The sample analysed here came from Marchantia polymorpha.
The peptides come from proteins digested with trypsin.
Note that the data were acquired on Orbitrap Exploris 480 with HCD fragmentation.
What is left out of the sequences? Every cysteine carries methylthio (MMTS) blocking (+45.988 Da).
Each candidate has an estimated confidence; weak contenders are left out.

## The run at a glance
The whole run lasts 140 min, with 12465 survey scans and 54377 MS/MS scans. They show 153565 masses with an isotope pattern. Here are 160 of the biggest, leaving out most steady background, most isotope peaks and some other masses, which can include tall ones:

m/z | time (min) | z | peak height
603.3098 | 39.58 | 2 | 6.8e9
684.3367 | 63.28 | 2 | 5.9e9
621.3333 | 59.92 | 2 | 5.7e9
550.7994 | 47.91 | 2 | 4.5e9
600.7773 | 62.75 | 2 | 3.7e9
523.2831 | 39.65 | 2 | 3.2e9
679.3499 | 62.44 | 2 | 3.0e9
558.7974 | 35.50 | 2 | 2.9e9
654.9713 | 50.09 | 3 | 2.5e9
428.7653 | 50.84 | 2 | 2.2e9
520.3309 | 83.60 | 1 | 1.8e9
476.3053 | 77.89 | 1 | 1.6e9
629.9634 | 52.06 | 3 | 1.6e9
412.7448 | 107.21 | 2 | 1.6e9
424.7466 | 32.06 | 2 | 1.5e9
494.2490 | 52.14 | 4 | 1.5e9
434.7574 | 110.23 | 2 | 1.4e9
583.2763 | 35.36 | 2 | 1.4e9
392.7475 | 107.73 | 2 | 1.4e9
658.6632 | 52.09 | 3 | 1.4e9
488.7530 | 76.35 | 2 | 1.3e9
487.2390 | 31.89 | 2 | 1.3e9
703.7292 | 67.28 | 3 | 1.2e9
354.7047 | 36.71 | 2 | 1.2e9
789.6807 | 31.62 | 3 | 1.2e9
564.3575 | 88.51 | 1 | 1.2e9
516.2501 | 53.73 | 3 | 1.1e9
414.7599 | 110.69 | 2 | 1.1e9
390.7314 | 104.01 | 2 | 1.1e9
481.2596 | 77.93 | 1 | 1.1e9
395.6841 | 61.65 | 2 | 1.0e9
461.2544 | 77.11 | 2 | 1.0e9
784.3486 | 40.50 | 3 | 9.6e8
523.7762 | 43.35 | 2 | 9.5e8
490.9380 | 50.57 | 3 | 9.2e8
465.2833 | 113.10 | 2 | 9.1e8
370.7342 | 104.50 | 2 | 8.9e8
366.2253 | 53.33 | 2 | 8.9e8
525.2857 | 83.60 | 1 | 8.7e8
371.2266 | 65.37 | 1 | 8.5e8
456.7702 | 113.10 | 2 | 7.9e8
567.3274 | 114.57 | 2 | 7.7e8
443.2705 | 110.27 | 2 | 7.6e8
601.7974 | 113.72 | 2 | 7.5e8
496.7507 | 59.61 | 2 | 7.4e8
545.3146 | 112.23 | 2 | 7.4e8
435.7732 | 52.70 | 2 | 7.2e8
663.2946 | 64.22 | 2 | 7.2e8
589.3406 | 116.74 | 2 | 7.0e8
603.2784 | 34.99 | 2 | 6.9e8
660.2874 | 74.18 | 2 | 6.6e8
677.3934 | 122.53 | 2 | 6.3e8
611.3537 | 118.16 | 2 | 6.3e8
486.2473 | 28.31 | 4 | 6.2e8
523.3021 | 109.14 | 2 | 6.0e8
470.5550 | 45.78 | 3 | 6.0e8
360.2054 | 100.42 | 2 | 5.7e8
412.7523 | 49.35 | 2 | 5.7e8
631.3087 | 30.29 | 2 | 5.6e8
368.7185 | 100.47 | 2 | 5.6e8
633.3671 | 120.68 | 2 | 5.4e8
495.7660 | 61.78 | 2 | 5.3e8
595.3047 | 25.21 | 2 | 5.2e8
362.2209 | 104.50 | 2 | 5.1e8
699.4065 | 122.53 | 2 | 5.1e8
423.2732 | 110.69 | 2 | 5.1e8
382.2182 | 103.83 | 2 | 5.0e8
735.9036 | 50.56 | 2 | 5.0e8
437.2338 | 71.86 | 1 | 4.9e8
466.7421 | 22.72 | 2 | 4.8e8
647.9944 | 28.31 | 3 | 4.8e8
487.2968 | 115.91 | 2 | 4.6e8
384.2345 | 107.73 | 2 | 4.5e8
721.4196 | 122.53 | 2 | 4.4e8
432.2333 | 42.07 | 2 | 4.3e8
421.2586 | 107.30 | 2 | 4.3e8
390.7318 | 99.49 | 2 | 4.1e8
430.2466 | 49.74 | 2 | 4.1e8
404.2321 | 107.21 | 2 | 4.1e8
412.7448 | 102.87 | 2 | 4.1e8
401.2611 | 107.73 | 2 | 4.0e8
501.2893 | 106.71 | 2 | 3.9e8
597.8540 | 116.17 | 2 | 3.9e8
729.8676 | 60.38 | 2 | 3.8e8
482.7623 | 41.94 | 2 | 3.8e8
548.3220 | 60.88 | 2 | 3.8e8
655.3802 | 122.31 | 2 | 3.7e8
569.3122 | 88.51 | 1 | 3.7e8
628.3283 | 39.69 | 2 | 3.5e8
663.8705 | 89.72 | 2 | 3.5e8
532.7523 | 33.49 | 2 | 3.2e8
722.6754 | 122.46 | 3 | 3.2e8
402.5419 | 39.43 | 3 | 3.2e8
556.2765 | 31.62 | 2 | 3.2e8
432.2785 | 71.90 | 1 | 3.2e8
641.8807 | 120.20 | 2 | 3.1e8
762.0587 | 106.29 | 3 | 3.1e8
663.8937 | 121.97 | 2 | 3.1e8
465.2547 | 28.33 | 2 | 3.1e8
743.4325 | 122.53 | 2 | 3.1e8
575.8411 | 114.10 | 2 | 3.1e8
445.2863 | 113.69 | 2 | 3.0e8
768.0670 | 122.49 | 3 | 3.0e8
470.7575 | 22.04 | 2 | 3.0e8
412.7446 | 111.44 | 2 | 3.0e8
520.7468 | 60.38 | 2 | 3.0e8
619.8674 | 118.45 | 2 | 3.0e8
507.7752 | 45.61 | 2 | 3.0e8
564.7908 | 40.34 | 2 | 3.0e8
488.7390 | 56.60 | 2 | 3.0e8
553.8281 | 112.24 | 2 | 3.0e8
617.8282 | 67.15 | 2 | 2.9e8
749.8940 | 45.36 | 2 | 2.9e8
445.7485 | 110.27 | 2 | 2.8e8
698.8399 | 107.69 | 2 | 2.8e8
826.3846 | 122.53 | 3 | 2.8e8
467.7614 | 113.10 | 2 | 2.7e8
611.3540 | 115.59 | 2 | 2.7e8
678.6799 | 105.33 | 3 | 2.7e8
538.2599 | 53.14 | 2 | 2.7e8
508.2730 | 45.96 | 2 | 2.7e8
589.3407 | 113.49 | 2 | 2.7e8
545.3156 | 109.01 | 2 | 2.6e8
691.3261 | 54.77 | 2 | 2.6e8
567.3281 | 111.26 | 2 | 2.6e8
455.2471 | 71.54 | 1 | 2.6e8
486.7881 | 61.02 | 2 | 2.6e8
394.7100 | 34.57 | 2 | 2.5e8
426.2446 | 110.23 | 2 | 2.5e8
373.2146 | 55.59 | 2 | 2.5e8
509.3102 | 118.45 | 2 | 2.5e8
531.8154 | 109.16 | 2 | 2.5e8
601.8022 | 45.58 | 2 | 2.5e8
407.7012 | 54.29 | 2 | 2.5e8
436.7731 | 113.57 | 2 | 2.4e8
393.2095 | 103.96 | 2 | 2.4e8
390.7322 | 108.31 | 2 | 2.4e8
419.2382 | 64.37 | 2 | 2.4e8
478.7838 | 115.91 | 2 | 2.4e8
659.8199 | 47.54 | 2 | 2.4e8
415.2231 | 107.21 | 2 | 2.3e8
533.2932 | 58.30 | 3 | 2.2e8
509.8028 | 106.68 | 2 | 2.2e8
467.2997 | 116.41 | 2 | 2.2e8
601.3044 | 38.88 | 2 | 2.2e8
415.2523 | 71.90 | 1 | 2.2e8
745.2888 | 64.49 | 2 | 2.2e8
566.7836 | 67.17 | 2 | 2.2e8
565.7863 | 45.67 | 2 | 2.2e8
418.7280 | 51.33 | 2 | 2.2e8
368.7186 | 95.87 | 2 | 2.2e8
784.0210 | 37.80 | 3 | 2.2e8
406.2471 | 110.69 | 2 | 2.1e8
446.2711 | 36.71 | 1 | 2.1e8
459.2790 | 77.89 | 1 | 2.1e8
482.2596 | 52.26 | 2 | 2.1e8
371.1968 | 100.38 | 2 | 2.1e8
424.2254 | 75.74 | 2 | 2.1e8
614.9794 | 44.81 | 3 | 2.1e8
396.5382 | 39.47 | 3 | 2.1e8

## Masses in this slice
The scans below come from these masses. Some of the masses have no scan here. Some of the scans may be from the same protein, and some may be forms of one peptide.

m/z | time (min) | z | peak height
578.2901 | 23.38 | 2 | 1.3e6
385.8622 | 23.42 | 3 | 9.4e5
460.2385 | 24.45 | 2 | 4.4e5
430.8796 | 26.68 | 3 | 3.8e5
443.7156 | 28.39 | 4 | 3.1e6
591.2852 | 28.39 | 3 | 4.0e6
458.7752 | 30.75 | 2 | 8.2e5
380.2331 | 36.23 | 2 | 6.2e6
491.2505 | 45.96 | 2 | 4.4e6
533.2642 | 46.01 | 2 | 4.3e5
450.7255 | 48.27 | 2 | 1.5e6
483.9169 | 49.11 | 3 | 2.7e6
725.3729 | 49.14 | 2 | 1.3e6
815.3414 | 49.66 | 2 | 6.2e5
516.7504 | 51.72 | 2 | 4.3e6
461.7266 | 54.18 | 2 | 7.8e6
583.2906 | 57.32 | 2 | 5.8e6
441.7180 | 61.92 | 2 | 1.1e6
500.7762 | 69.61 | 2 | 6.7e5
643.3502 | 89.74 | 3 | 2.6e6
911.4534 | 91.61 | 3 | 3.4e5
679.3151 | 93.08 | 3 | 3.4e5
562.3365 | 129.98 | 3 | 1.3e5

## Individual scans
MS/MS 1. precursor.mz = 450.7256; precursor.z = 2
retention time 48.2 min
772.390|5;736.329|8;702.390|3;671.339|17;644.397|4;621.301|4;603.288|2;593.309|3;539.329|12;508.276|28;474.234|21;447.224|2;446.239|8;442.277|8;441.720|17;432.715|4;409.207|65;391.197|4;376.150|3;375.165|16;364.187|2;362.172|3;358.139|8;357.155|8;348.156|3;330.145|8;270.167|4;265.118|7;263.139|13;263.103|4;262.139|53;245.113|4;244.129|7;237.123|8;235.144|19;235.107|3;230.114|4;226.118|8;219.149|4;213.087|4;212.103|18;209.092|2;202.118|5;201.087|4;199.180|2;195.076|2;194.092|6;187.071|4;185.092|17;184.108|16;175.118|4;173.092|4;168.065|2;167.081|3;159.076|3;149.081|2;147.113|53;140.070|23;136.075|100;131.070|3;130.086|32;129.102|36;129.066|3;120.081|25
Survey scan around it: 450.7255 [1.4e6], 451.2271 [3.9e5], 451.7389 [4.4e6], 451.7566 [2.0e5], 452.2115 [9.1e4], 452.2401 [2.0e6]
First choice: QTYVFDK [0.99]
Source protein: thioredoxin-dependent peroxiredoxin (AXG93_4368s2330, A0A176VZF9)
Annotated peaks:
772.390|5 (y6);736.329|8 (b6-H2O);702.390|3 (unknown);671.339|17 (y5);644.397|4 (unknown);621.301|4 (b5-H2O);603.288|2 (unknown);593.309|3 (unknown);539.329|12 (unknown);508.276|28 (y4);474.234|21 (b4-H2O);447.224|2 (unknown);446.239|8 (unknown);442.277|8 (unknown);441.720|17 (precursor-H2O^2);432.715|4 (unknown);409.207|65 (y3);391.197|4 (y3-H2O);376.150|3 (b3-NH3);375.165|16 (b3-H2O);364.187|2 (int TYV);362.172|3 (int VFD);358.139|8 (unknown);357.155|8 (unknown);348.156|3 (unknown);330.145|8 (unknown);270.167|4 (unknown);265.118|7 (int TY);263.139|13 (int YV);263.103|4 (int FD);262.139|53 (y2);245.113|4 (y2-NH3);244.129|7 (y2-H2O);237.123|8 (int TY-CO);235.144|19 (int YV-CO);235.107|3 (int FD-CO);230.114|4 (b2);226.118|8 (unknown);219.149|4 (unknown);213.087|4 (b2-NH3);212.103|18 (b2-H2O);209.092|2 (unknown);202.118|5 (a2);201.087|4 (unknown);199.180|2 (unknown);195.076|2 (unknown);194.092|6 (unknown);187.071|4 (unknown);185.092|17 (unknown);184.108|16 (unknown);175.118|4 (unknown);173.092|4 (unknown);168.065|2 (unknown);167.081|3 (unknown);159.076|3 (unknown);149.081|2 (unknown);147.113|53 (y1);140.070|23 (unknown);136.075|100 (imm. Y);131.070|3 (unknown);130.086|32 (y1-NH3);129.102|36 (y1-H2O);129.066|3 (unknown);120.081|25 (imm. F)

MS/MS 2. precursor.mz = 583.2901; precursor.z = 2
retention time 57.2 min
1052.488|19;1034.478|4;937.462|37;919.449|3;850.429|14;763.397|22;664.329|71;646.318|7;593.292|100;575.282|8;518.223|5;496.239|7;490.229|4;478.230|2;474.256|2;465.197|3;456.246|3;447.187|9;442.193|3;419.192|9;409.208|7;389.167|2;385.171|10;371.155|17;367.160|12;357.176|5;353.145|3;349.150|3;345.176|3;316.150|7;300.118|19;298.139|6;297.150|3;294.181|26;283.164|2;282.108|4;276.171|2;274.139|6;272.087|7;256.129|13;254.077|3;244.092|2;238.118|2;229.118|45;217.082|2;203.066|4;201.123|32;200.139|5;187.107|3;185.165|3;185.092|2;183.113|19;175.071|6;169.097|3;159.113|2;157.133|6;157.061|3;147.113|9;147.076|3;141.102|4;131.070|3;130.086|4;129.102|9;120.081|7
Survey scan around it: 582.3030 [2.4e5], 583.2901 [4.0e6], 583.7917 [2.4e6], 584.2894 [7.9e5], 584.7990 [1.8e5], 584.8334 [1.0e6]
First choice: LDSSVAPSDFK [0.99]
Source protein: Phosphatidylinositol-3,4,5-trisphosphate 3-phosphatase (Mp_6g11400, A0AAF6BQX2)
Annotated peaks:
1052.488|19 (y10);1034.478|4 (y10-H2O);937.462|37 (y9);919.449|3 (y9-H2O);850.429|14 (y8);763.397|22 (y7);664.329|71 (y6);646.318|7 (y6-H2O);593.292|100 (y5);575.282|8 (y5-H2O);518.223|5 (unknown);496.239|7 (y4);490.229|4 (unknown);478.230|2 (y4-H2O);474.256|2 (unknown);465.197|3 (unknown);456.246|3 (unknown);447.187|9 (int PSDF);442.193|3 (unknown);419.192|9 (unknown);409.208|7 (y3);389.167|2 (int DSSV);385.171|10 (b4-H2O);371.155|17 (int APSD);367.160|12 (unknown);357.176|5 (unknown);353.145|3 (unknown);349.150|3 (unknown);345.176|3 (int SSVA);316.150|7 (b3);300.118|19 (int PSD);298.139|6 (b3-H2O);297.150|3 (y5^2);294.181|26 (y2);283.164|2 (unknown);282.108|4 (int PSD-H2O);276.171|2 (y2-H2O);274.139|6 (int SSV);272.087|7 (unknown);256.129|13 (int APS);254.077|3 (unknown);244.092|2 (unknown);238.118|2 (int APS-H2O);229.118|45 (b2);217.082|2 (unknown);203.066|4 (int DS);201.123|32 (a2);200.139|5 (unknown);187.107|3 (int SV);185.165|3 (unknown);185.092|2 (int PS);183.113|19 (unknown);175.071|6 (int SS);169.097|3 (int AP);159.113|2 (int SV-CO);157.133|6 (unknown);157.061|3 (int SS-H2O);147.113|9 (y1);147.076|3 (int SS-CO);141.102|4 (int AP-CO);131.070|3 (unknown);130.086|4 (y1-NH3);129.102|9 (y1-H2O);120.081|7 (imm. F)

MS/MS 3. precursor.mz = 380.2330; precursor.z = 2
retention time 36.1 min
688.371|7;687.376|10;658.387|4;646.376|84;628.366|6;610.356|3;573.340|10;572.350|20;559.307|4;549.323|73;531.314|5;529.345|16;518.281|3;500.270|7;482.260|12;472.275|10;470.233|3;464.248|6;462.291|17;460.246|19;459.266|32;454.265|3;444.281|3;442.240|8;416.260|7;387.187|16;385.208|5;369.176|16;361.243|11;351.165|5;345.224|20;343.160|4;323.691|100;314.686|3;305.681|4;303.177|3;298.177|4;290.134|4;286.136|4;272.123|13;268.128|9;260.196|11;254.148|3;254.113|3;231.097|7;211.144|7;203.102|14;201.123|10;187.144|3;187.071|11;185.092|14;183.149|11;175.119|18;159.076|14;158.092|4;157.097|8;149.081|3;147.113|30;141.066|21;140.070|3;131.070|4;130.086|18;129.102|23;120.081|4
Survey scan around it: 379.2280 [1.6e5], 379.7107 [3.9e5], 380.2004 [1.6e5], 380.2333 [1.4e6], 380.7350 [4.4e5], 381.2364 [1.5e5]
First choice: LPSTTLK [0.99]
Source protein: thioredoxin-dependent peroxiredoxin (AXG93_4368s2330, A0A176VZF9)
Annotated peaks:
688.371|7 (unknown);687.376|10 (unknown);658.387|4 (unknown);646.376|84 (y6);628.366|6 (y6-H2O);610.356|3 (unknown);573.340|10 (unknown);572.350|20 (unknown);559.307|4 (unknown);549.323|73 (y5);531.314|5 (y5-H2O);529.345|16 (unknown);518.281|3 (unknown);500.270|7 (b5);482.260|12 (b5-H2O);472.275|10 (a5);470.233|3 (unknown);464.248|6 (unknown);462.291|17 (y4);460.246|19 (unknown);459.266|32 (unknown);454.265|3 (unknown);444.281|3 (y4-H2O);442.240|8 (unknown);416.260|7 (unknown);387.187|16 (int PSTT);385.208|5 (unknown);369.176|16 (unknown);361.243|11 (y3);351.165|5 (unknown);345.224|20 (unknown);343.160|4 (unknown);323.691|100 (y6^2);314.686|3 (y6-H2O^2);305.681|4 (unknown);303.177|3 (unknown);298.177|4 (b3);290.134|4 (int STT);286.136|4 (unknown);272.123|13 (int STT-H2O);268.128|9 (unknown);260.196|11 (y2);254.148|3 (unknown);254.113|3 (unknown);231.097|7 (unknown);211.144|7 (b2);203.102|14 (int TT);201.123|10 (unknown);187.144|3 (unknown);187.071|11 (unknown);185.092|14 (int PS);183.149|11 (a2);175.119|18 (unknown);159.076|14 (unknown);158.092|4 (unknown);157.097|8 (int PS-CO);149.081|3 (unknown);147.113|30 (y1);141.066|21 (unknown);140.070|3 (unknown);131.070|4 (unknown);130.086|18 (y1-NH3);129.102|23 (y1-H2O);120.081|4 (unknown)

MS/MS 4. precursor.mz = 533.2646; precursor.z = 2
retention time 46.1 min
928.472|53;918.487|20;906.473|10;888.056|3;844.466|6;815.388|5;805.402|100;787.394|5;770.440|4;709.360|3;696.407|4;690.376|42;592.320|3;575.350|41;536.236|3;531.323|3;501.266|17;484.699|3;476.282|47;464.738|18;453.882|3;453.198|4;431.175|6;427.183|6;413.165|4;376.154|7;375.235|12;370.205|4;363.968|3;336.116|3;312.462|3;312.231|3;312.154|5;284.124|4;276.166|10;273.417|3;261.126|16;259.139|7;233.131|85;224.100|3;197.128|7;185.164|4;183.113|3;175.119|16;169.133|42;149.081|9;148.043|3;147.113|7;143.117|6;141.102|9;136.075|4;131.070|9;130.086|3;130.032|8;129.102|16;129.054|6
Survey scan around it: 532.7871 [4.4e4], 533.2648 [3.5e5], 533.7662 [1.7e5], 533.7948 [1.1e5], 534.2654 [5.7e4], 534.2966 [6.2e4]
First choice: M[Oxidation]LDDVTVTR [0.99]
Source protein: Large ribosomal subunit protein uL6 alpha-beta domain-containing protein (AXG93_1913s1940, A0A176WLA8)
Annotated peaks:
928.472|53 (unknown);918.487|20 (y8);906.473|10 (unknown);888.056|3 (unknown);844.466|6 (unknown);815.388|5 (unknown);805.402|100 (y7);787.394|5 (y7-H2O);770.440|4 (unknown);709.360|3 (unknown);696.407|4 (unknown);690.376|42 (y6);592.320|3 (unknown);575.350|41 (y5);536.236|3 (unknown);531.323|3 (unknown);501.266|17 (precursor-CH4SO^2);484.699|3 (unknown);476.282|47 (y4);464.738|18 (unknown);453.882|3 (unknown);453.198|4 (unknown);431.175|6 (int DDVT);427.183|6 (b4-CH4SO);413.165|4 (unknown);376.154|7 (b3);375.235|12 (y3);370.205|4 (unknown);363.968|3 (unknown);336.116|3 (unknown);312.462|3 (unknown);312.231|3 (unknown);312.154|5 (b3-CH4SO);284.124|4 (unknown);276.166|10 (y2);273.417|3 (unknown);261.126|16 (b2);259.139|7 (y2-NH3);233.131|85 (a2);224.100|3 (unknown);197.128|7 (b2-CH4SO);185.164|4 (unknown);183.113|3 (unknown);175.119|16 (y1);169.133|42 (unknown);149.081|9 (unknown);148.043|3 (unknown);147.113|7 (unknown);143.117|6 (unknown);141.102|9 (unknown);136.075|4 (unknown);131.070|9 (unknown);130.086|3 (unknown);130.032|8 (unknown);129.102|16 (unknown);129.054|6 (unknown)

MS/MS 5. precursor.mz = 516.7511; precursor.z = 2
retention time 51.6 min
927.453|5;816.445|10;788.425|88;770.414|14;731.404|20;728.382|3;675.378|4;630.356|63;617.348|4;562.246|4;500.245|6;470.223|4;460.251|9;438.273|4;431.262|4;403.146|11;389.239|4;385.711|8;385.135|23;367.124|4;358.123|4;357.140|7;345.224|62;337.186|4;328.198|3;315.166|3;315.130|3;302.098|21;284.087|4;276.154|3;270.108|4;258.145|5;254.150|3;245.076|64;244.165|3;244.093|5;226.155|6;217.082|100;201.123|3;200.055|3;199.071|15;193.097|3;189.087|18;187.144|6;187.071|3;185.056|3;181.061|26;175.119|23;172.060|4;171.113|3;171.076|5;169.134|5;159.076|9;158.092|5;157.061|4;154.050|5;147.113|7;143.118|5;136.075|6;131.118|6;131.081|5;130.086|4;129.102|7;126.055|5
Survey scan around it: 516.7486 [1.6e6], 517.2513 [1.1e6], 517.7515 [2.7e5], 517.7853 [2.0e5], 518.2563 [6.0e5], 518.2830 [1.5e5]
First choice: DEGTIGDGLR [0.99]
Source protein: Phosphatidylinositol-3,4,5-trisphosphate 3-phosphatase (Mp_6g11400, A0AAF6BQX2)
Annotated peaks:
927.453|5 (unknown);816.445|10 (unknown);788.425|88 (y8);770.414|14 (y8-H2O);731.404|20 (y7);728.382|3 (unknown);675.378|4 (unknown);630.356|63 (y6);617.348|4 (unknown);562.246|4 (unknown);500.245|6 (y5-NH3);470.223|4 (unknown);460.251|9 (y4);438.273|4 (unknown);431.262|4 (unknown);403.146|11 (b4);389.239|4 (unknown);385.711|8 (y8-H2O^2);385.135|23 (b4-H2O);367.124|4 (unknown);358.123|4 (unknown);357.140|7 (unknown);345.224|62 (y3);337.186|4 (unknown);328.198|3 (y3-NH3);315.166|3 (unknown);315.130|3 (unknown);302.098|21 (b3);284.087|4 (b3-H2O);276.154|3 (unknown);270.108|4 (unknown);258.145|5 (unknown);254.150|3 (unknown);245.076|64 (b2);244.165|3 (unknown);244.093|5 (unknown);226.155|6 (unknown);217.082|100 (a2);201.123|3 (unknown);200.055|3 (unknown);199.071|15 (unknown);193.097|3 (unknown);189.087|18 (unknown);187.144|6 (unknown);187.071|3 (int EG);185.056|3 (unknown);181.061|26 (unknown);175.119|23 (y1);172.060|4 (unknown);171.113|3 (int IG);171.076|5 (unknown);169.134|5 (unknown);159.076|9 (int GT);158.092|5 (y1-NH3);157.061|4 (unknown);154.050|5 (unknown);147.113|7 (unknown);143.118|5 (int IG-CO);136.075|6 (unknown);131.118|6 (unknown);131.081|5 (int GT-CO);130.086|4 (unknown);129.102|7 (unknown);126.055|5 (unknown)

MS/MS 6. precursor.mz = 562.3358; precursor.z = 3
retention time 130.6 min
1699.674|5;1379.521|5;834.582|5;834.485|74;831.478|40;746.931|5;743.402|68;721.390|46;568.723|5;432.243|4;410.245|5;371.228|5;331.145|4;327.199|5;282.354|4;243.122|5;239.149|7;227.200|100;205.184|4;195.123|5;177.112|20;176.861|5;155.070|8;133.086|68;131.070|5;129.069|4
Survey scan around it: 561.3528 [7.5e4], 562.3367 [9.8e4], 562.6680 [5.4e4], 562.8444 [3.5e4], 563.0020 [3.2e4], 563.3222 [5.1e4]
First choice: not identified

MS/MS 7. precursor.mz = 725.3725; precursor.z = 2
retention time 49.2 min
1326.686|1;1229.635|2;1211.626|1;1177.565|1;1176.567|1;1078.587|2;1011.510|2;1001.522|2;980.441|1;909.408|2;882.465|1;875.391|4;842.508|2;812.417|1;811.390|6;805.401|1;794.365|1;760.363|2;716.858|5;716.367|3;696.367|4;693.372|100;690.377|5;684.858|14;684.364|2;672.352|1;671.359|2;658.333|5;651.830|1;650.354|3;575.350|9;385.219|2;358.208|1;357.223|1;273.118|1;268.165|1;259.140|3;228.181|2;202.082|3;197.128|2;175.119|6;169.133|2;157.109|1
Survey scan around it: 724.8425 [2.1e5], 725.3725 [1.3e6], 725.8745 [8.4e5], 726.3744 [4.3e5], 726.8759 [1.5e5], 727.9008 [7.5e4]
Against scan 4, the neutral mass is about 384.22 Da heavier. Shared peaks include scan 4's y1, y5, y6 and y7. Shifted by that mass: scan 4's b3 to 760.363 (b6 here).
First choice: RVEM[Oxidation]LDDVTVTR [0.90]
Source protein: Large ribosomal subunit protein uL6 alpha-beta domain-containing protein (AXG93_1913s1940, A0A176WLA8)
Annotated peaks:
1326.686|1 (unknown);1229.635|2 (y11-CH4SO);1211.626|1 (b11-CH4SO);1177.565|1 (unknown);1176.567|1 (unknown);1078.587|2 (unknown);1011.510|2 (b9-CH4SO);1001.522|2 (y9-CH4SO);980.441|1 (unknown);909.408|2 (unknown);882.465|1 (unknown);875.391|4 (b7);842.508|2 (unknown);812.417|1 (unknown);811.390|6 (b7-CH4SO);805.401|1 (y7);794.365|1 (unknown);760.363|2 (b6);716.858|5 (precursor-NH3^2);716.367|3 (precursor-H2O^2);696.367|4 (b6-CH4SO);693.372|100 (precursor-CH4SO^2);690.377|5 (y6);684.858|14 (unknown);684.364|2 (unknown);672.352|1 (unknown);671.359|2 (unknown);658.333|5 (unknown);651.830|1 (unknown);650.354|3 (unknown);575.350|9 (y5);385.219|2 (b3);358.208|1 (y3-NH3);357.223|1 (a3);273.118|1 (unknown);268.165|1 (unknown);259.140|3 (y2-NH3);228.181|2 (a2);202.082|3 (unknown);197.128|2 (unknown);175.119|6 (y1);169.133|2 (unknown);157.109|1 (y1-H2O)

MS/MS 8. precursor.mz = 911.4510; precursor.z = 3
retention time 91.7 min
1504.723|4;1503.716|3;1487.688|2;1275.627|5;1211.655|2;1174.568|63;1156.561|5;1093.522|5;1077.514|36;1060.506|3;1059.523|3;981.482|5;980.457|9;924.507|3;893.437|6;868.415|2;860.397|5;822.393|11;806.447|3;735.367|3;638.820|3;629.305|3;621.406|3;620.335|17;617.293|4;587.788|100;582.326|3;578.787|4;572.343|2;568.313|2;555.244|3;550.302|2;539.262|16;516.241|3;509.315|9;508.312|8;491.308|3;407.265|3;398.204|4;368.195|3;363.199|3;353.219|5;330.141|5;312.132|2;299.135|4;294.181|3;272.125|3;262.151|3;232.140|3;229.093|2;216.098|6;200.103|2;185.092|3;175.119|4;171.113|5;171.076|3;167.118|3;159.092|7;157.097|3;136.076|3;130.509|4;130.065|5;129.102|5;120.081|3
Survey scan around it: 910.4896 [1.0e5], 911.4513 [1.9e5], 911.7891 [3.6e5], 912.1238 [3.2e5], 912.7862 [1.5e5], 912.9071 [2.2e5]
First choice: IGISQTVGWTSVGGNTPPSASDGSLTSR [0.90]
Source protein: Phosphatidylinositol-3,4,5-trisphosphate 3-phosphatase (Mp_6g11400, A0AAF6BQX2)
Annotated peaks:
1504.723|4 (y16+i);1503.716|3 (y16);1487.688|2 (unknown);1275.627|5 (y13);1211.655|2 (b12-H2O);1174.568|63 (y12);1156.561|5 (y12-H2O);1093.522|5 (unknown);1077.514|36 (y11);1060.506|3 (unknown);1059.523|3 (unknown);981.482|5 (unknown);980.457|9 (y10);924.507|3 (b9-H2O);893.437|6 (y9);868.415|2 (unknown);860.397|5 (unknown);822.393|11 (y8);806.447|3 (unknown);735.367|3 (y7);638.820|3 (unknown);629.305|3 (y13-H2O^2);621.406|3 (unknown);620.335|17 (y6);617.293|4 (unknown);587.788|100 (y12^2);582.326|3 (b6-H2O);578.787|4 (y12-H2O^2);572.343|2 (unknown);568.313|2 (unknown);555.244|3 (int PPSASD);550.302|2 (unknown);539.262|16 (y11^2);516.241|3 (unknown);509.315|9 (unknown);508.312|8 (unknown);491.308|3 (unknown);407.265|3 (unknown);398.204|4 (unknown);368.195|3 (unknown);363.199|3 (y3);353.219|5 (b4-H2O);330.141|5 (int GGNT);312.132|2 (unknown);299.135|4 (unknown);294.181|3 (unknown);272.125|3 (unknown);262.151|3 (y2);232.140|3 (unknown);229.093|2 (int GGN);216.098|6 (int SQ);200.103|2 (unknown);185.092|3 (int PS);175.119|4 (y1);171.113|5 (b2);171.076|3 (unknown);167.118|3 (unknown);159.092|7 (imm. W);157.097|3 (int VG);136.076|3 (unknown);130.509|4 (unknown);130.065|5 (unknown);129.102|5 (int VG-CO);120.081|3 (unknown)

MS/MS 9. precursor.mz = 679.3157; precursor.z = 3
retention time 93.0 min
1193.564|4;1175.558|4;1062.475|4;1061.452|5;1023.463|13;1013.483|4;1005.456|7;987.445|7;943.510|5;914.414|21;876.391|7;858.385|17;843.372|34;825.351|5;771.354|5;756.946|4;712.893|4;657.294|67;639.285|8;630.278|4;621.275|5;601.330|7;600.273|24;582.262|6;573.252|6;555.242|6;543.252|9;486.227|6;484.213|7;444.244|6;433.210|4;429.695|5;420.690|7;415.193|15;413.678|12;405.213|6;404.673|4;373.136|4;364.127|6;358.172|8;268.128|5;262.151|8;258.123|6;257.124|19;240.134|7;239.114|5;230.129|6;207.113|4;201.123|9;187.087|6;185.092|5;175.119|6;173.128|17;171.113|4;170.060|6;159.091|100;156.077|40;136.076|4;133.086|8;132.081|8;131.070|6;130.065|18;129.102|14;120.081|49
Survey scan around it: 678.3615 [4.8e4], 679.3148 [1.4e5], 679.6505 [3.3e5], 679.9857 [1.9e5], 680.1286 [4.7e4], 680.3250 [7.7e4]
First choice: unidentified

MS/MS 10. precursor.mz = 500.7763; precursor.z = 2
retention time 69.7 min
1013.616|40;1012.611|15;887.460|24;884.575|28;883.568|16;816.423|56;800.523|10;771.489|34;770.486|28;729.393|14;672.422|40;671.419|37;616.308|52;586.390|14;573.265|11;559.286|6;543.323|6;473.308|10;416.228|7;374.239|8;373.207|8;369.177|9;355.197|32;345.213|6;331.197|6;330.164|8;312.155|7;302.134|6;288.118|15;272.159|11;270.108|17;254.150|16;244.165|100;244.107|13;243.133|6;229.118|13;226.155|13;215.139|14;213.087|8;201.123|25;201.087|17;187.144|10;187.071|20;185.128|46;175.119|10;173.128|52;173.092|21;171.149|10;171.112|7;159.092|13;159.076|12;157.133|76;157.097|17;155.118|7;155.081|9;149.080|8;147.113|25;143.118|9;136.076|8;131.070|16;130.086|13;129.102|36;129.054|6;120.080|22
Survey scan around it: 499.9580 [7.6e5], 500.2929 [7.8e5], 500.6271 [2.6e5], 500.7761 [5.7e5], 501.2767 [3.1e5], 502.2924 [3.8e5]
First choice: LASLGWEPK [0.99]
Source protein: GDP-L-fucose synthase (MARPO_0064s0048, A0A2R6WRC1)
Annotated peaks:
1013.616|40 (unknown);1012.611|15 (unknown);887.460|24 (y8);884.575|28 (unknown);883.568|16 (unknown);816.423|56 (y7);800.523|10 (unknown);771.489|34 (unknown);770.486|28 (unknown);729.393|14 (y6);672.422|40 (unknown);671.419|37 (unknown);616.308|52 (y5);586.390|14 (unknown);573.265|11 (unknown);559.286|6 (y4);543.323|6 (unknown);473.308|10 (unknown);416.228|7 (unknown);374.239|8 (unknown);373.207|8 (y3);369.177|9 (unknown);355.197|32 (y3-H2O);345.213|6 (unknown);331.197|6 (unknown);330.164|8 (unknown);312.155|7 (unknown);302.134|6 (unknown);288.118|15 (unknown);272.159|11 (b3);270.108|17 (unknown);254.150|16 (b3-H2O);244.165|100 (y2);244.107|13 (unknown);243.133|6 (unknown);229.118|13 (unknown);226.155|13 (y2-H2O);215.139|14 (unknown);213.087|8 (unknown);201.123|25 (unknown);201.087|17 (unknown);187.144|10 (unknown);187.071|20 (unknown);185.128|46 (b2);175.119|10 (unknown);173.128|52 (unknown);173.092|21 (unknown);171.149|10 (unknown);171.112|7 (unknown);159.092|13 (imm. W);159.076|12 (unknown);157.133|76 (a2);157.097|17 (unknown);155.118|7 (unknown);155.081|9 (unknown);149.080|8 (unknown);147.113|25 (y1);143.118|9 (unknown);136.076|8 (unknown);131.070|16 (unknown);130.086|13 (y1-NH3);129.102|36 (y1-H2O);129.054|6 (unknown);120.080|22 (unknown)
Likely also present: VGETVELVGLRPTK, 3+, precursor 499.96. Ions: b2 157.097, y3 345.213, y6 671.419, y7 770.486, y8 883.568, y9 1012.611

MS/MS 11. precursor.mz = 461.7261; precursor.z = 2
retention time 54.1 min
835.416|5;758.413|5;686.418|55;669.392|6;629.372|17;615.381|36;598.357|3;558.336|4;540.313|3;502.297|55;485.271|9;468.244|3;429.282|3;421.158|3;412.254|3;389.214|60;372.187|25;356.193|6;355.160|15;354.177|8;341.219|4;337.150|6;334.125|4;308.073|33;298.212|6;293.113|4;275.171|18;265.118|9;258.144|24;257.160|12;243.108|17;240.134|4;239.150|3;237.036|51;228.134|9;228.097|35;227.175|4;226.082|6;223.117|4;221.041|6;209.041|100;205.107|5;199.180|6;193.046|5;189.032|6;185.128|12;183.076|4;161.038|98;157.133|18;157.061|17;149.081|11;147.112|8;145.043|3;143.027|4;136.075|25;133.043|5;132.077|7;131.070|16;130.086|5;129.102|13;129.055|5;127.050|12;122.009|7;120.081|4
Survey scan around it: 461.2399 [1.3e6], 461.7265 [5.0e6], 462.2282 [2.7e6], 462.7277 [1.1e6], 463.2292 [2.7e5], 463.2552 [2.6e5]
First choice: SCALINQK [0.99]
Source protein: Large ribosomal subunit protein uL6 alpha-beta domain-containing protein (AXG93_1913s1940, A0A176WLA8)
Annotated peaks:
835.416|5 (y7);758.413|5 (unknown);686.418|55 (y6);669.392|6 (y6-NH3);629.372|17 (unknown);615.381|36 (y5);598.357|3 (y5-NH3);558.336|4 (unknown);540.313|3 (unknown);502.297|55 (y4);485.271|9 (y4-NH3);468.244|3 (unknown);429.282|3 (unknown);421.158|3 (b4);412.254|3 (int ALIN);389.214|60 (y3);372.187|25 (y3-NH3);356.193|6 (int INQ);355.160|15 (unknown);354.177|8 (unknown);341.219|4 (int LIN);337.150|6 (unknown);334.125|4 (int CAL);308.073|33 (b3);298.212|6 (int ALI);293.113|4 (unknown);275.171|18 (y2);265.118|9 (unknown);258.144|24 (y2-NH3);257.160|12 (y2-H2O);243.108|17 (int NQ);240.134|4 (unknown);239.150|3 (unknown);237.036|51 (b2);228.134|9 (int IN);228.097|35 (unknown);227.175|4 (int LI);226.082|6 (unknown);223.117|4 (unknown);221.041|6 (int CA);209.041|100 (a2);205.107|5 (unknown);199.180|6 (int LI-CO);193.046|5 (int CA-CO);189.032|6 (unknown);185.128|12 (int AL);183.076|4 (unknown);161.038|98 (unknown);157.133|18 (int AL-CO);157.061|17 (unknown);149.081|11 (unknown);147.112|8 (y1);145.043|3 (unknown);143.027|4 (unknown);136.075|25 (unknown);133.043|5 (unknown);132.077|7 (unknown);131.070|16 (unknown);130.086|5 (y1-NH3);129.102|13 (y1-H2O);129.055|5 (unknown);127.050|12 (unknown);122.009|7 (unknown);120.081|4 (unknown)

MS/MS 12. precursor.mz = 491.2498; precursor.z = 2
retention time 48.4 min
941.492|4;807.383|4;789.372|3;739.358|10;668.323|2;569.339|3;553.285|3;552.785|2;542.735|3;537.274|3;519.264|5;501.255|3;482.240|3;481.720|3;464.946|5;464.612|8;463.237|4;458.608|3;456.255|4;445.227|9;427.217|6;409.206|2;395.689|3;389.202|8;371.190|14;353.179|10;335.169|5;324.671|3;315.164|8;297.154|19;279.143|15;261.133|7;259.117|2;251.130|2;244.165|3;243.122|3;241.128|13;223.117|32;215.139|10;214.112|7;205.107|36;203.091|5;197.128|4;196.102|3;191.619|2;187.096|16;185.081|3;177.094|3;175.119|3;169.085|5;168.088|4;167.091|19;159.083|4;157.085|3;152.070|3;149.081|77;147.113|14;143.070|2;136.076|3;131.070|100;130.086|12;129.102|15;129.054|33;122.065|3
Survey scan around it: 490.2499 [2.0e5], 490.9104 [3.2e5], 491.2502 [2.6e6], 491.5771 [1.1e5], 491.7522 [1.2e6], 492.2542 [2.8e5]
First choice: unassigned

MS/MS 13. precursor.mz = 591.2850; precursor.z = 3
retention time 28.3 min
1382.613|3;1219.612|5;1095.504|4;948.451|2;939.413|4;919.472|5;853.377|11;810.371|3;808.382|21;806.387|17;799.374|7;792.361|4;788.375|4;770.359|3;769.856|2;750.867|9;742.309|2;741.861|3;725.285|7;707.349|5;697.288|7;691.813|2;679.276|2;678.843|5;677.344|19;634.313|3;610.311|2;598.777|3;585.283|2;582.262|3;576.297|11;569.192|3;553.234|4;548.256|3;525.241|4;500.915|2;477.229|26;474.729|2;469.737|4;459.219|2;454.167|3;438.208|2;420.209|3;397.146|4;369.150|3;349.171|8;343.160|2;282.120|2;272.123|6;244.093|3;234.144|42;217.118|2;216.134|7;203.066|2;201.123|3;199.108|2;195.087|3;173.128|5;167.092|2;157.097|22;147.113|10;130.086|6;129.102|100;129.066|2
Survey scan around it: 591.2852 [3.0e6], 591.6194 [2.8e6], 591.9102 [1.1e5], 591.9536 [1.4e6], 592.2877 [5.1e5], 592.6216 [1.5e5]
First choice: GVDSGHGDKIETVGADSK [0.99]
Source protein: Phosphatidylinositol-3,4,5-trisphosphate 3-phosphatase (Mp_6g11400, A0AAF6BQX2)
Annotated peaks:
1382.613|3 (unknown);1219.612|5 (y12);1095.504|4 (b11);948.451|2 (b10-H2O);939.413|4 (unknown);919.472|5 (y9);853.377|11 (b9);810.371|3 (unknown);808.382|21 (y16^2);806.387|17 (y8);799.374|7 (y16-H2O^2);792.361|4 (unknown);788.375|4 (y8-H2O);770.359|3 (b16^2+i);769.856|2 (b16^2);750.867|9 (y15^2);742.309|2 (unknown);741.861|3 (y15-H2O^2);725.285|7 (b8);707.349|5 (y14^2);697.288|7 (a8);691.813|2 (unknown);679.276|2 (unknown);678.843|5 (y13^2);677.344|19 (y7);634.313|3 (unknown);610.311|2 (y12^2);598.777|3 (b12^2);585.283|2 (precursor-H2O^3);582.262|3 (unknown);576.297|11 (y6);569.192|3 (unknown);553.234|4 (b6);548.256|3 (b11^2);525.241|4 (a6);500.915|2 (y15^3);477.229|26 (y5);474.729|2 (b10-H2O^2);469.737|4 (unknown);459.219|2 (y5-H2O);454.167|3 (unknown);438.208|2 (int HGDK);420.209|3 (y4);397.146|4 (int DSGH);369.150|3 (unknown);349.171|8 (y3);343.160|2 (int VGAD);282.120|2 (int SGH);272.123|6 (b3);244.093|3 (int GAD);234.144|42 (y2);217.118|2 (y2-NH3);216.134|7 (y2-H2O);203.066|2 (int DS);201.123|3 (int TV);199.108|2 (unknown);195.087|3 (int GH);173.128|5 (int TV-CO);167.092|2 (int GH-CO);157.097|22 (b2);147.113|10 (y1);130.086|6 (y1-NH3);129.102|100 (a2);129.066|2 (int GA)

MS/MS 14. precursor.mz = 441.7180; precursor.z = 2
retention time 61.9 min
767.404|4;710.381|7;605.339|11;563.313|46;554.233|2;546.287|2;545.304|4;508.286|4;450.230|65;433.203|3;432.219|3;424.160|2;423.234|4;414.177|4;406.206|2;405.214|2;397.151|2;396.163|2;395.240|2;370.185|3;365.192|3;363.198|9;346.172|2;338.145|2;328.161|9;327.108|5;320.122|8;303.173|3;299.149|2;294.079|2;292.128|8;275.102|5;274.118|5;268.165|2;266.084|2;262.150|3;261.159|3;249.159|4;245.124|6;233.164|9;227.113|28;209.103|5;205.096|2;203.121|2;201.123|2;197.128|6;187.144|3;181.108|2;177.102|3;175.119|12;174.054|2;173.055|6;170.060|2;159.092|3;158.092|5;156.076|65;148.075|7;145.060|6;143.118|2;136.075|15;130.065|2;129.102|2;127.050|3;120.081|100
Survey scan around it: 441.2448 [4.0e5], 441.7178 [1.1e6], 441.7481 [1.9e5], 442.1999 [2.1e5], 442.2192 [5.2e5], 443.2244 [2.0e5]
First choice: N[Deamidated]GFLSTSR [0.99]
Source protein: Phosphatidylinositol-3,4,5-trisphosphate 3-phosphatase (Mp_6g11400, A0AAF6BQX2)
Annotated peaks:
767.404|4 (y7);710.381|7 (y6);605.339|11 (unknown);563.313|46 (y5);554.233|2 (unknown);546.287|2 (y5-NH3);545.304|4 (y5-H2O);508.286|4 (unknown);450.230|65 (y4);433.203|3 (b4);432.219|3 (y4-H2O);424.160|2 (unknown);423.234|4 (unknown);414.177|4 (unknown);406.206|2 (unknown);405.214|2 (a4);397.151|2 (unknown);396.163|2 (unknown);395.240|2 (unknown);370.185|3 (unknown);365.192|3 (unknown);363.198|9 (y3);346.172|2 (y3-NH3);338.145|2 (unknown);328.161|9 (unknown);327.108|5 (unknown);320.122|8 (b3);303.173|3 (unknown);299.149|2 (unknown);294.079|2 (unknown);292.128|8 (a3);275.102|5 (unknown);274.118|5 (unknown);268.165|2 (unknown);266.084|2 (unknown);262.150|3 (y2);261.159|3 (int FL);249.159|4 (unknown);245.124|6 (y2-NH3);233.164|9 (int FL-CO);227.113|28 (unknown);209.103|5 (unknown);205.096|2 (int GF);203.121|2 (unknown);201.123|2 (int LS);197.128|6 (unknown);187.144|3 (unknown);181.108|2 (unknown);177.102|3 (int GF-CO);175.119|12 (y1);174.054|2 (unknown);173.055|6 (b2);170.060|2 (unknown);159.092|3 (unknown);158.092|5 (y1-NH3);156.076|65 (unknown);148.075|7 (unknown);145.060|6 (a2);143.118|2 (unknown);136.075|15 (unknown);130.065|2 (unknown);129.102|2 (unknown);127.050|3 (unknown);120.081|100 (imm. F)

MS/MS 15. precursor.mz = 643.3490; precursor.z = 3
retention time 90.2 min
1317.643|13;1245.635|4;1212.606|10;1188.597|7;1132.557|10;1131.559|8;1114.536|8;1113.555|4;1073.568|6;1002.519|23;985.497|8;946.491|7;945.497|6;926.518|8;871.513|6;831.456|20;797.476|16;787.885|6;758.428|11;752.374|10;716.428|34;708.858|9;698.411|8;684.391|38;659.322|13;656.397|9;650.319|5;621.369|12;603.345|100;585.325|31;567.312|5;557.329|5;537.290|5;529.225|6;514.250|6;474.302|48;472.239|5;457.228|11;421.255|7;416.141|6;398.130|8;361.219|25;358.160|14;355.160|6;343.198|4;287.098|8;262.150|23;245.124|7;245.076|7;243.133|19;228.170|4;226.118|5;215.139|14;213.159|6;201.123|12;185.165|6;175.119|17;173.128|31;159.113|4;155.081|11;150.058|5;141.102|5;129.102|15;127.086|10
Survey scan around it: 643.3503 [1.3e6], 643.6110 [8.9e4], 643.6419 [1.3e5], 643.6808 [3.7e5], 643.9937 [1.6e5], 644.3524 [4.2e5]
First choice: VKDELVLEGNDIELVSR [0.99]
Source protein: Large ribosomal subunit protein uL6 alpha-beta domain-containing protein (AXG93_1913s1940, A0A176WLA8)
Annotated peaks:
1317.643|13 (unknown);1245.635|4 (unknown);1212.606|10 (b11);1188.597|7 (unknown);1132.557|10 (y10+i);1131.559|8 (y10);1114.536|8 (y10-NH3);1113.555|4 (y10-H2O);1073.568|6 (unknown);1002.519|23 (y9);985.497|8 (y9-NH3);946.491|7 (unknown);945.497|6 (y8);926.518|8 (b8);871.513|6 (unknown);831.456|20 (y7);797.476|16 (b7);787.885|6 (unknown);758.428|11 (unknown);752.374|10 (unknown);716.428|34 (y6);708.858|9 (unknown);698.411|8 (unknown);684.391|38 (b6);659.322|13 (unknown);656.397|9 (a6);650.319|5 (unknown);621.369|12 (unknown);603.345|100 (y5);585.325|31 (b5);567.312|5 (b5-H2O);557.329|5 (a5);537.290|5 (unknown);529.225|6 (unknown);514.250|6 (unknown);474.302|48 (y4);472.239|5 (b4);457.228|11 (int DELV);421.255|7 (unknown);416.141|6 (int EGND);398.130|8 (unknown);361.219|25 (y3);358.160|14 (int DEL);355.160|6 (unknown);343.198|4 (b3);287.098|8 (int GND);262.150|23 (y2);245.124|7 (y2-NH3);245.076|7 (int DE);243.133|19 (int EL);228.170|4 (b2);226.118|5 (unknown);215.139|14 (int EL-CO);213.159|6 (int LV);201.123|12 (unknown);185.165|6 (int LV-CO);175.119|17 (y1);173.128|31 (unknown);159.113|4 (unknown);155.081|11 (unknown);150.058|5 (unknown);141.102|5 (unknown);129.102|15 (unknown);127.086|10 (unknown)

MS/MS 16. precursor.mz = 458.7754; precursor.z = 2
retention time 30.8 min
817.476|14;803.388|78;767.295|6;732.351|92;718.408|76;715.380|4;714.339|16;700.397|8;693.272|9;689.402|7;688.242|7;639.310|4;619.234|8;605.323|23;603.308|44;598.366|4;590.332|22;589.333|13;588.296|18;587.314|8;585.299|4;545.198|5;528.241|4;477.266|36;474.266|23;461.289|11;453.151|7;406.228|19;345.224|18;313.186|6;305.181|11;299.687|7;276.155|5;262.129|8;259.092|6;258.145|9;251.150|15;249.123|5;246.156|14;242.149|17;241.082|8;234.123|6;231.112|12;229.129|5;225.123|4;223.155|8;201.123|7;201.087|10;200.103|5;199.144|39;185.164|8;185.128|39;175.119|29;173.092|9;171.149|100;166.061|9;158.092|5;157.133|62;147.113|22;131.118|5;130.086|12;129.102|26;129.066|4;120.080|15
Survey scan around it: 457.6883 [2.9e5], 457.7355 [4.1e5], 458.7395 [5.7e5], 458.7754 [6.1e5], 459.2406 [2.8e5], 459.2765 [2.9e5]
First choice: VVLQATGTK [0.99]
Source protein: non-specific serine/threonine protein kinase (Mp_4g01600, A0AAF6B583)
Annotated peaks:
817.476|14 (y8);803.388|78 (unknown);767.295|6 (unknown);732.351|92 (unknown);718.408|76 (y7);715.380|4 (unknown);714.339|16 (unknown);700.397|8 (y7-H2O);693.272|9 (unknown);689.402|7 (unknown);688.242|7 (unknown);639.310|4 (unknown);619.234|8 (unknown);605.323|23 (y6);603.308|44 (unknown);598.366|4 (unknown);590.332|22 (unknown);589.333|13 (unknown);588.296|18 (y6-NH3);587.314|8 (y6-H2O);585.299|4 (unknown);545.198|5 (unknown);528.241|4 (unknown);477.266|36 (y5);474.266|23 (unknown);461.289|11 (unknown);453.151|7 (unknown);406.228|19 (y4);345.224|18 (unknown);313.186|6 (int LQA);305.181|11 (y3);299.687|7 (unknown);276.155|5 (unknown);262.129|8 (unknown);259.092|6 (unknown);258.145|9 (unknown);251.150|15 (unknown);249.123|5 (unknown);246.156|14 (unknown);242.149|17 (unknown);241.082|8 (unknown);234.123|6 (unknown);231.112|12 (unknown);229.129|5 (unknown);225.123|4 (unknown);223.155|8 (unknown);201.123|7 (unknown);201.087|10 (unknown);200.103|5 (unknown);199.144|39 (b2);185.164|8 (unknown);185.128|39 (unknown);175.119|29 (unknown);173.092|9 (unknown);171.149|100 (a2);166.061|9 (unknown);158.092|5 (unknown);157.133|62 (unknown);147.113|22 (y1);131.118|5 (unknown);130.086|12 (y1-NH3);129.102|26 (y1-H2O);129.066|4 (unknown);120.080|15 (unknown)
Likely also present: LAEEEVAR, 2+, precursor 458.74. Ions: y1 175.119, b2 185.128, y2 246.156, y3 345.224, y4 474.266, y5 603.308, y6 732.351, y7 803.388

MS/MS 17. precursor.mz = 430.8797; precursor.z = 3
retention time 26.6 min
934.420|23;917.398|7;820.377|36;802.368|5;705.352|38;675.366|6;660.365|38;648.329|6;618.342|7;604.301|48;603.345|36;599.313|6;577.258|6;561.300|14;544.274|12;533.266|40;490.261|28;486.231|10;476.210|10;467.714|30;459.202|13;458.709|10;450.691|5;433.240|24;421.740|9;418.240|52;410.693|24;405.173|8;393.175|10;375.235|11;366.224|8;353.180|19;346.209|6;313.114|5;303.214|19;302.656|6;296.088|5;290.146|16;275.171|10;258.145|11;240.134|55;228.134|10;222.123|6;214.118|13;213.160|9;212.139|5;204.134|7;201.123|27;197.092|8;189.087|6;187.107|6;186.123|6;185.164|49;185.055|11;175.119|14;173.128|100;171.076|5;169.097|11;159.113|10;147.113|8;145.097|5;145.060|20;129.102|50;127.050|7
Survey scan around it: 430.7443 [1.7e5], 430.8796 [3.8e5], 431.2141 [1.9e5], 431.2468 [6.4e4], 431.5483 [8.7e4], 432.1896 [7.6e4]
First choice: not identified

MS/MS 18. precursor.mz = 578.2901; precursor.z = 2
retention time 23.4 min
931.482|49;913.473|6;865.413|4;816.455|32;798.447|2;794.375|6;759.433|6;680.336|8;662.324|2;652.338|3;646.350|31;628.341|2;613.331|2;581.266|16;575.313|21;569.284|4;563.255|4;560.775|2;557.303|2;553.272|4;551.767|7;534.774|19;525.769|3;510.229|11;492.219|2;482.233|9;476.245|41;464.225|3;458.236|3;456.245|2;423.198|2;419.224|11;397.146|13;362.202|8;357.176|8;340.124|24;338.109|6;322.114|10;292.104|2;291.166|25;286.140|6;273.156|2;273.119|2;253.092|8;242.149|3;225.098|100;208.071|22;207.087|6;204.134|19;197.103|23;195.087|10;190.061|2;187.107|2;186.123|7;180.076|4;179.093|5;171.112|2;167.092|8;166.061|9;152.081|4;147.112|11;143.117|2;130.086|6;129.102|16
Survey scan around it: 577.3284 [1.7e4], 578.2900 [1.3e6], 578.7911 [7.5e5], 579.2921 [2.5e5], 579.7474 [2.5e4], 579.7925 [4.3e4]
First choice: SHDGLAVGGASGK [0.99]
Source protein: Phosphatidylinositol-3,4,5-trisphosphate 3-phosphatase (Mp_6g11400, A0AAF6BQX2)
Annotated peaks:
931.482|49 (y11);913.473|6 (y11-H2O);865.413|4 (b10);816.455|32 (y10);798.447|2 (y10-H2O);794.375|6 (b9);759.433|6 (y9);680.336|8 (b7);662.324|2 (b7-H2O);652.338|3 (a7);646.350|31 (y8);628.341|2 (y8-H2O);613.331|2 (unknown);581.266|16 (b6);575.313|21 (y7);569.284|4 (precursor-H2O^2);563.255|4 (b6-H2O);560.775|2 (unknown);557.303|2 (y7-H2O);553.272|4 (a6);551.767|7 (unknown);534.774|19 (y12^2);525.769|3 (y12-H2O^2);510.229|11 (b5);492.219|2 (b5-H2O);482.233|9 (a5);476.245|41 (y6);464.225|3 (unknown);458.236|3 (y6-H2O);456.245|2 (unknown);423.198|2 (int HDGL);419.224|11 (y5);397.146|13 (b4);362.202|8 (y4);357.176|8 (int DGLA);340.124|24 (b3);338.109|6 (unknown);322.114|10 (b3-H2O);292.104|2 (unknown);291.166|25 (y3);286.140|6 (int DGL);273.156|2 (y3-H2O);273.119|2 (int GGAS);253.092|8 (int HD);242.149|3 (int GLA);225.098|100 (b2);208.071|22 (unknown);207.087|6 (b2-H2O);204.134|19 (y2);197.103|23 (a2);195.087|10 (unknown);190.061|2 (unknown);187.107|2 (y2-NH3);186.123|7 (y2-H2O);180.076|4 (unknown);179.093|5 (unknown);171.112|2 (int GL);167.092|8 (unknown);166.061|9 (unknown);152.081|4 (unknown);147.112|11 (y1);143.117|2 (int GL-CO);130.086|6 (y1-NH3);129.102|16 (y1-H2O)

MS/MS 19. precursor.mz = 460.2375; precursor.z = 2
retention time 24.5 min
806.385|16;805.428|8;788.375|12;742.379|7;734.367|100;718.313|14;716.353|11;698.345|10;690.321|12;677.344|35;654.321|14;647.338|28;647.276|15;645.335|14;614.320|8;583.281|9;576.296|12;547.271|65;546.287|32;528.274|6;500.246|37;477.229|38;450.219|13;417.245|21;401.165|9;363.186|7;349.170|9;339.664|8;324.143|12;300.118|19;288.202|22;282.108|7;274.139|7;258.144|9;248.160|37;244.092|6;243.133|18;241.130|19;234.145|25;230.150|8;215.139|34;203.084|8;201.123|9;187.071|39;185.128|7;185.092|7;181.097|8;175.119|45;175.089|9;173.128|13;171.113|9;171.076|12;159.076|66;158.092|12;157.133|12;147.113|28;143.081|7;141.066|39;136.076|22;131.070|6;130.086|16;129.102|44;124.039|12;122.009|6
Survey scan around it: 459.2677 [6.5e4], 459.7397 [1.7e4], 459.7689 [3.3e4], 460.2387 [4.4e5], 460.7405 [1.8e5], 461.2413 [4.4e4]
Against scan 13, this peptide measures about 852.37 Da lighter. Shared peaks include that scan's y1, y2, y3, y5, y6, y7 and y8. Shifted by that mass: scan 13's b11 to 243.133 (b2 here).
First choice: IETVGADSK [0.98]
Source protein: Phosphatidylinositol-3,4,5-trisphosphate 3-phosphatase (Mp_6g11400, A0AAF6BQX2)
Annotated peaks:
806.385|16 (y8);805.428|8 (unknown);788.375|12 (y8-H2O);742.379|7 (unknown);734.367|100 (unknown);718.313|14 (unknown);716.353|11 (unknown);698.345|10 (unknown);690.321|12 (unknown);677.344|35 (y7);654.321|14 (unknown);647.338|28 (unknown);647.276|15 (unknown);645.335|14 (unknown);614.320|8 (unknown);583.281|9 (unknown);576.296|12 (y6);547.271|65 (unknown);546.287|32 (unknown);528.274|6 (unknown);500.246|37 (unknown);477.229|38 (y5);450.219|13 (unknown);417.245|21 (unknown);401.165|9 (unknown);363.186|7 (unknown);349.170|9 (y3);339.664|8 (unknown);324.143|12 (unknown);300.118|19 (unknown);288.202|22 (unknown);282.108|7 (unknown);274.139|7 (unknown);258.144|9 (unknown);248.160|37 (unknown);244.092|6 (unknown);243.133|18 (b2);241.130|19 (unknown);234.145|25 (y2);230.150|8 (unknown);215.139|34 (a2);203.084|8 (unknown);201.123|9 (unknown);187.071|39 (unknown);185.128|7 (unknown);185.092|7 (unknown);181.097|8 (unknown);175.119|45 (unknown);175.089|9 (unknown);173.128|13 (unknown);171.113|9 (unknown);171.076|12 (unknown);159.076|66 (unknown);158.092|12 (unknown);157.133|12 (unknown);147.113|28 (y1);143.081|7 (unknown);141.066|39 (unknown);136.076|22 (unknown);131.070|6 (unknown);130.086|16 (y1-NH3);129.102|44 (y1-H2O);124.039|12 (unknown);122.009|6 (unknown)
Likely also present: KADGAGM[Oxidation]ALPSDTK, 3+, precursor 459.89. Ions: y2 248.160, y3 363.186, y4 450.219, b6 500.246, y5 547.271, b7 647.276, b8 718.313

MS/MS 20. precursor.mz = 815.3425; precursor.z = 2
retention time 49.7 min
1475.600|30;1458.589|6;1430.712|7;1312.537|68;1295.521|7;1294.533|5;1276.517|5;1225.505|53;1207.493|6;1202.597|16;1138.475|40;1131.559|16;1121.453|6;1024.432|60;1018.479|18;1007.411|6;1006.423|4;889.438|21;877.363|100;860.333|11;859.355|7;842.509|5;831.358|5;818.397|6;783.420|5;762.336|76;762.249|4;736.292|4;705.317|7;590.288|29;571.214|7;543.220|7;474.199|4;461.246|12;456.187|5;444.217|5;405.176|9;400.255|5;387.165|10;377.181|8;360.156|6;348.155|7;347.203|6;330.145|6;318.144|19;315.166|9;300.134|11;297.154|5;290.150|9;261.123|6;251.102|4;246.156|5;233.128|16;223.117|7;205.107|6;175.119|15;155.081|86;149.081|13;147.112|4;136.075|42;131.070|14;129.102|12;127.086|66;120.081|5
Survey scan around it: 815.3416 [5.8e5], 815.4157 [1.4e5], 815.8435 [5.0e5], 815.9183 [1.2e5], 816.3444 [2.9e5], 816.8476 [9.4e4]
First choice: GPYSSNFN[Deamidated]GDENTAR [0.99]
Source protein: non-specific serine/threonine protein kinase (Mp_1g05090, A0AAF6ALN3)
Annotated peaks:
1475.600|30 (y13);1458.589|6 (unknown);1430.712|7 (unknown);1312.537|68 (y12);1295.521|7 (y12-NH3);1294.533|5 (y12-H2O);1276.517|5 (unknown);1225.505|53 (y11);1207.493|6 (y11-H2O);1202.597|16 (unknown);1138.475|40 (y10);1131.559|16 (unknown);1121.453|6 (y10-NH3);1024.432|60 (y9);1018.479|18 (unknown);1007.411|6 (y9-NH3);1006.423|4 (y9-H2O);889.438|21 (unknown);877.363|100 (y8);860.333|11 (y8-NH3);859.355|7 (y8-H2O);842.509|5 (unknown);831.358|5 (unknown);818.397|6 (unknown);783.420|5 (unknown);762.336|76 (y7);762.249|4 (unknown);736.292|4 (b7-NH3);705.317|7 (y6);590.288|29 (y5);571.214|7 (unknown);543.220|7 (unknown);474.199|4 (b5-H2O);461.246|12 (y4);456.187|5 (unknown);444.217|5 (y4-NH3);405.176|9 (b4);400.255|5 (unknown);387.165|10 (b4-H2O);377.181|8 (a4);360.156|6 (unknown);348.155|7 (int PYS);347.203|6 (y3);330.145|6 (int PYS-H2O);318.144|19 (b3);315.166|9 (unknown);300.134|11 (b3-H2O);297.154|5 (unknown);290.150|9 (a3);261.123|6 (int PY);251.102|4 (int YS);246.156|5 (y2);233.128|16 (int PY-CO);223.117|7 (unknown);205.107|6 (unknown);175.119|15 (y1);155.081|86 (b2);149.081|13 (unknown);147.112|4 (unknown);136.075|42 (imm. Y);131.070|14 (unknown);129.102|12 (unknown);127.086|66 (a2);120.081|5 (imm. F)

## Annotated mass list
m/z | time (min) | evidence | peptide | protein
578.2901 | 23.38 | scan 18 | SHDGLAVGGASGK | Phosphatidylinositol-3,4,5-trisphosphate 3-phosphatase (A0AAF6BQX2)
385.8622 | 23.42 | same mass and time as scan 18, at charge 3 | SHDGLAVGGASGK | Phosphatidylinositol-3,4,5-trisphosphate 3-phosphatase (A0AAF6BQX2)
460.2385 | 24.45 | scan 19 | IETVGADSK | Phosphatidylinositol-3,4,5-trisphosphate 3-phosphatase (A0AAF6BQX2)
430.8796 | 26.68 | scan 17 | unassigned | -
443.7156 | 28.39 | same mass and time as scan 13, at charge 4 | GVDSGHGDKIETVGADSK | Phosphatidylinositol-3,4,5-trisphosphate 3-phosphatase (A0AAF6BQX2)
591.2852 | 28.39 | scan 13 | GVDSGHGDKIETVGADSK | Phosphatidylinositol-3,4,5-trisphosphate 3-phosphatase (A0AAF6BQX2)
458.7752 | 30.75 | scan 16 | VVLQATGTK | non-specific serine/threonine protein kinase (A0AAF6B583)
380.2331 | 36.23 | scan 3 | LPSTTLK | thioredoxin-dependent peroxiredoxin (A0A176VZF9)
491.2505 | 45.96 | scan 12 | unassigned | -
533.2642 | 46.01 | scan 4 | M[Oxidation]LDDVTVTR | Large ribosomal subunit protein uL6 alpha-beta domain-containing protein (A0A176WLA8)
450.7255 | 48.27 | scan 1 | QTYVFDK | thioredoxin-dependent peroxiredoxin (A0A176VZF9)
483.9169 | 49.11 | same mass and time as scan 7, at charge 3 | RVEM[Oxidation]LDDVTVTR | Large ribosomal subunit protein uL6 alpha-beta domain-containing protein (A0A176WLA8)
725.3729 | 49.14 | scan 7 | RVEM[Oxidation]LDDVTVTR | Large ribosomal subunit protein uL6 alpha-beta domain-containing protein (A0A176WLA8)
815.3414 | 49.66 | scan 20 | GPYSSNFN[Deamidated]GDENTAR | non-specific serine/threonine protein kinase (A0AAF6ALN3)
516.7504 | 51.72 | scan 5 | DEGTIGDGLR | Phosphatidylinositol-3,4,5-trisphosphate 3-phosphatase (A0AAF6BQX2)
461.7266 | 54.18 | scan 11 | SCALINQK | Large ribosomal subunit protein uL6 alpha-beta domain-containing protein (A0A176WLA8)
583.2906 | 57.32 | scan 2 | LDSSVAPSDFK | Phosphatidylinositol-3,4,5-trisphosphate 3-phosphatase (A0AAF6BQX2)
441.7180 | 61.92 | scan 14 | N[Deamidated]GFLSTSR | Phosphatidylinositol-3,4,5-trisphosphate 3-phosphatase (A0AAF6BQX2)
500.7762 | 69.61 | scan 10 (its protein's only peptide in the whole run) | LASLGWEPK | GDP-L-fucose synthase (A0A2R6WRC1) (rests on one peptide)
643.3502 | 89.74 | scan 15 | VKDELVLEGNDIELVSR | Large ribosomal subunit protein uL6 alpha-beta domain-containing protein (A0A176WLA8)
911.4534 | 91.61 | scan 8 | IGISQTVGWTSVGGNTPPSASDGSLTSR | Phosphatidylinositol-3,4,5-trisphosphate 3-phosphatase (A0AAF6BQX2)
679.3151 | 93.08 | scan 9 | unassigned | -
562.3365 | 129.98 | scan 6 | unassigned | -

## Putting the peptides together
- Scans 1 and 3: 2 peptides of thioredoxin-dependent peroxiredoxin (AXG93_4368s2330, A0A176VZF9). These scans cover residues 75-81 and 182-188 of its 216 residues.
- Scans 2, 5, 8, 13, 14, 18 and 19: 7 peptides of Phosphatidylinositol-3,4,5-trisphosphate 3-phosphatase (Mp_6g11400, A0AAF6BQX2). These scans cover residues 144-151, 527-536, 542-569, 576-588, 626-643 and 649-659 of its 685 residues.
- Scans 4, 7, 11 and 15: 4 peptides of Large ribosomal subunit protein uL6 alpha-beta domain-containing protein (AXG93_1913s1940, A0A176WLA8). These scans cover residues 126-137 and 141-165 of its 192 residues.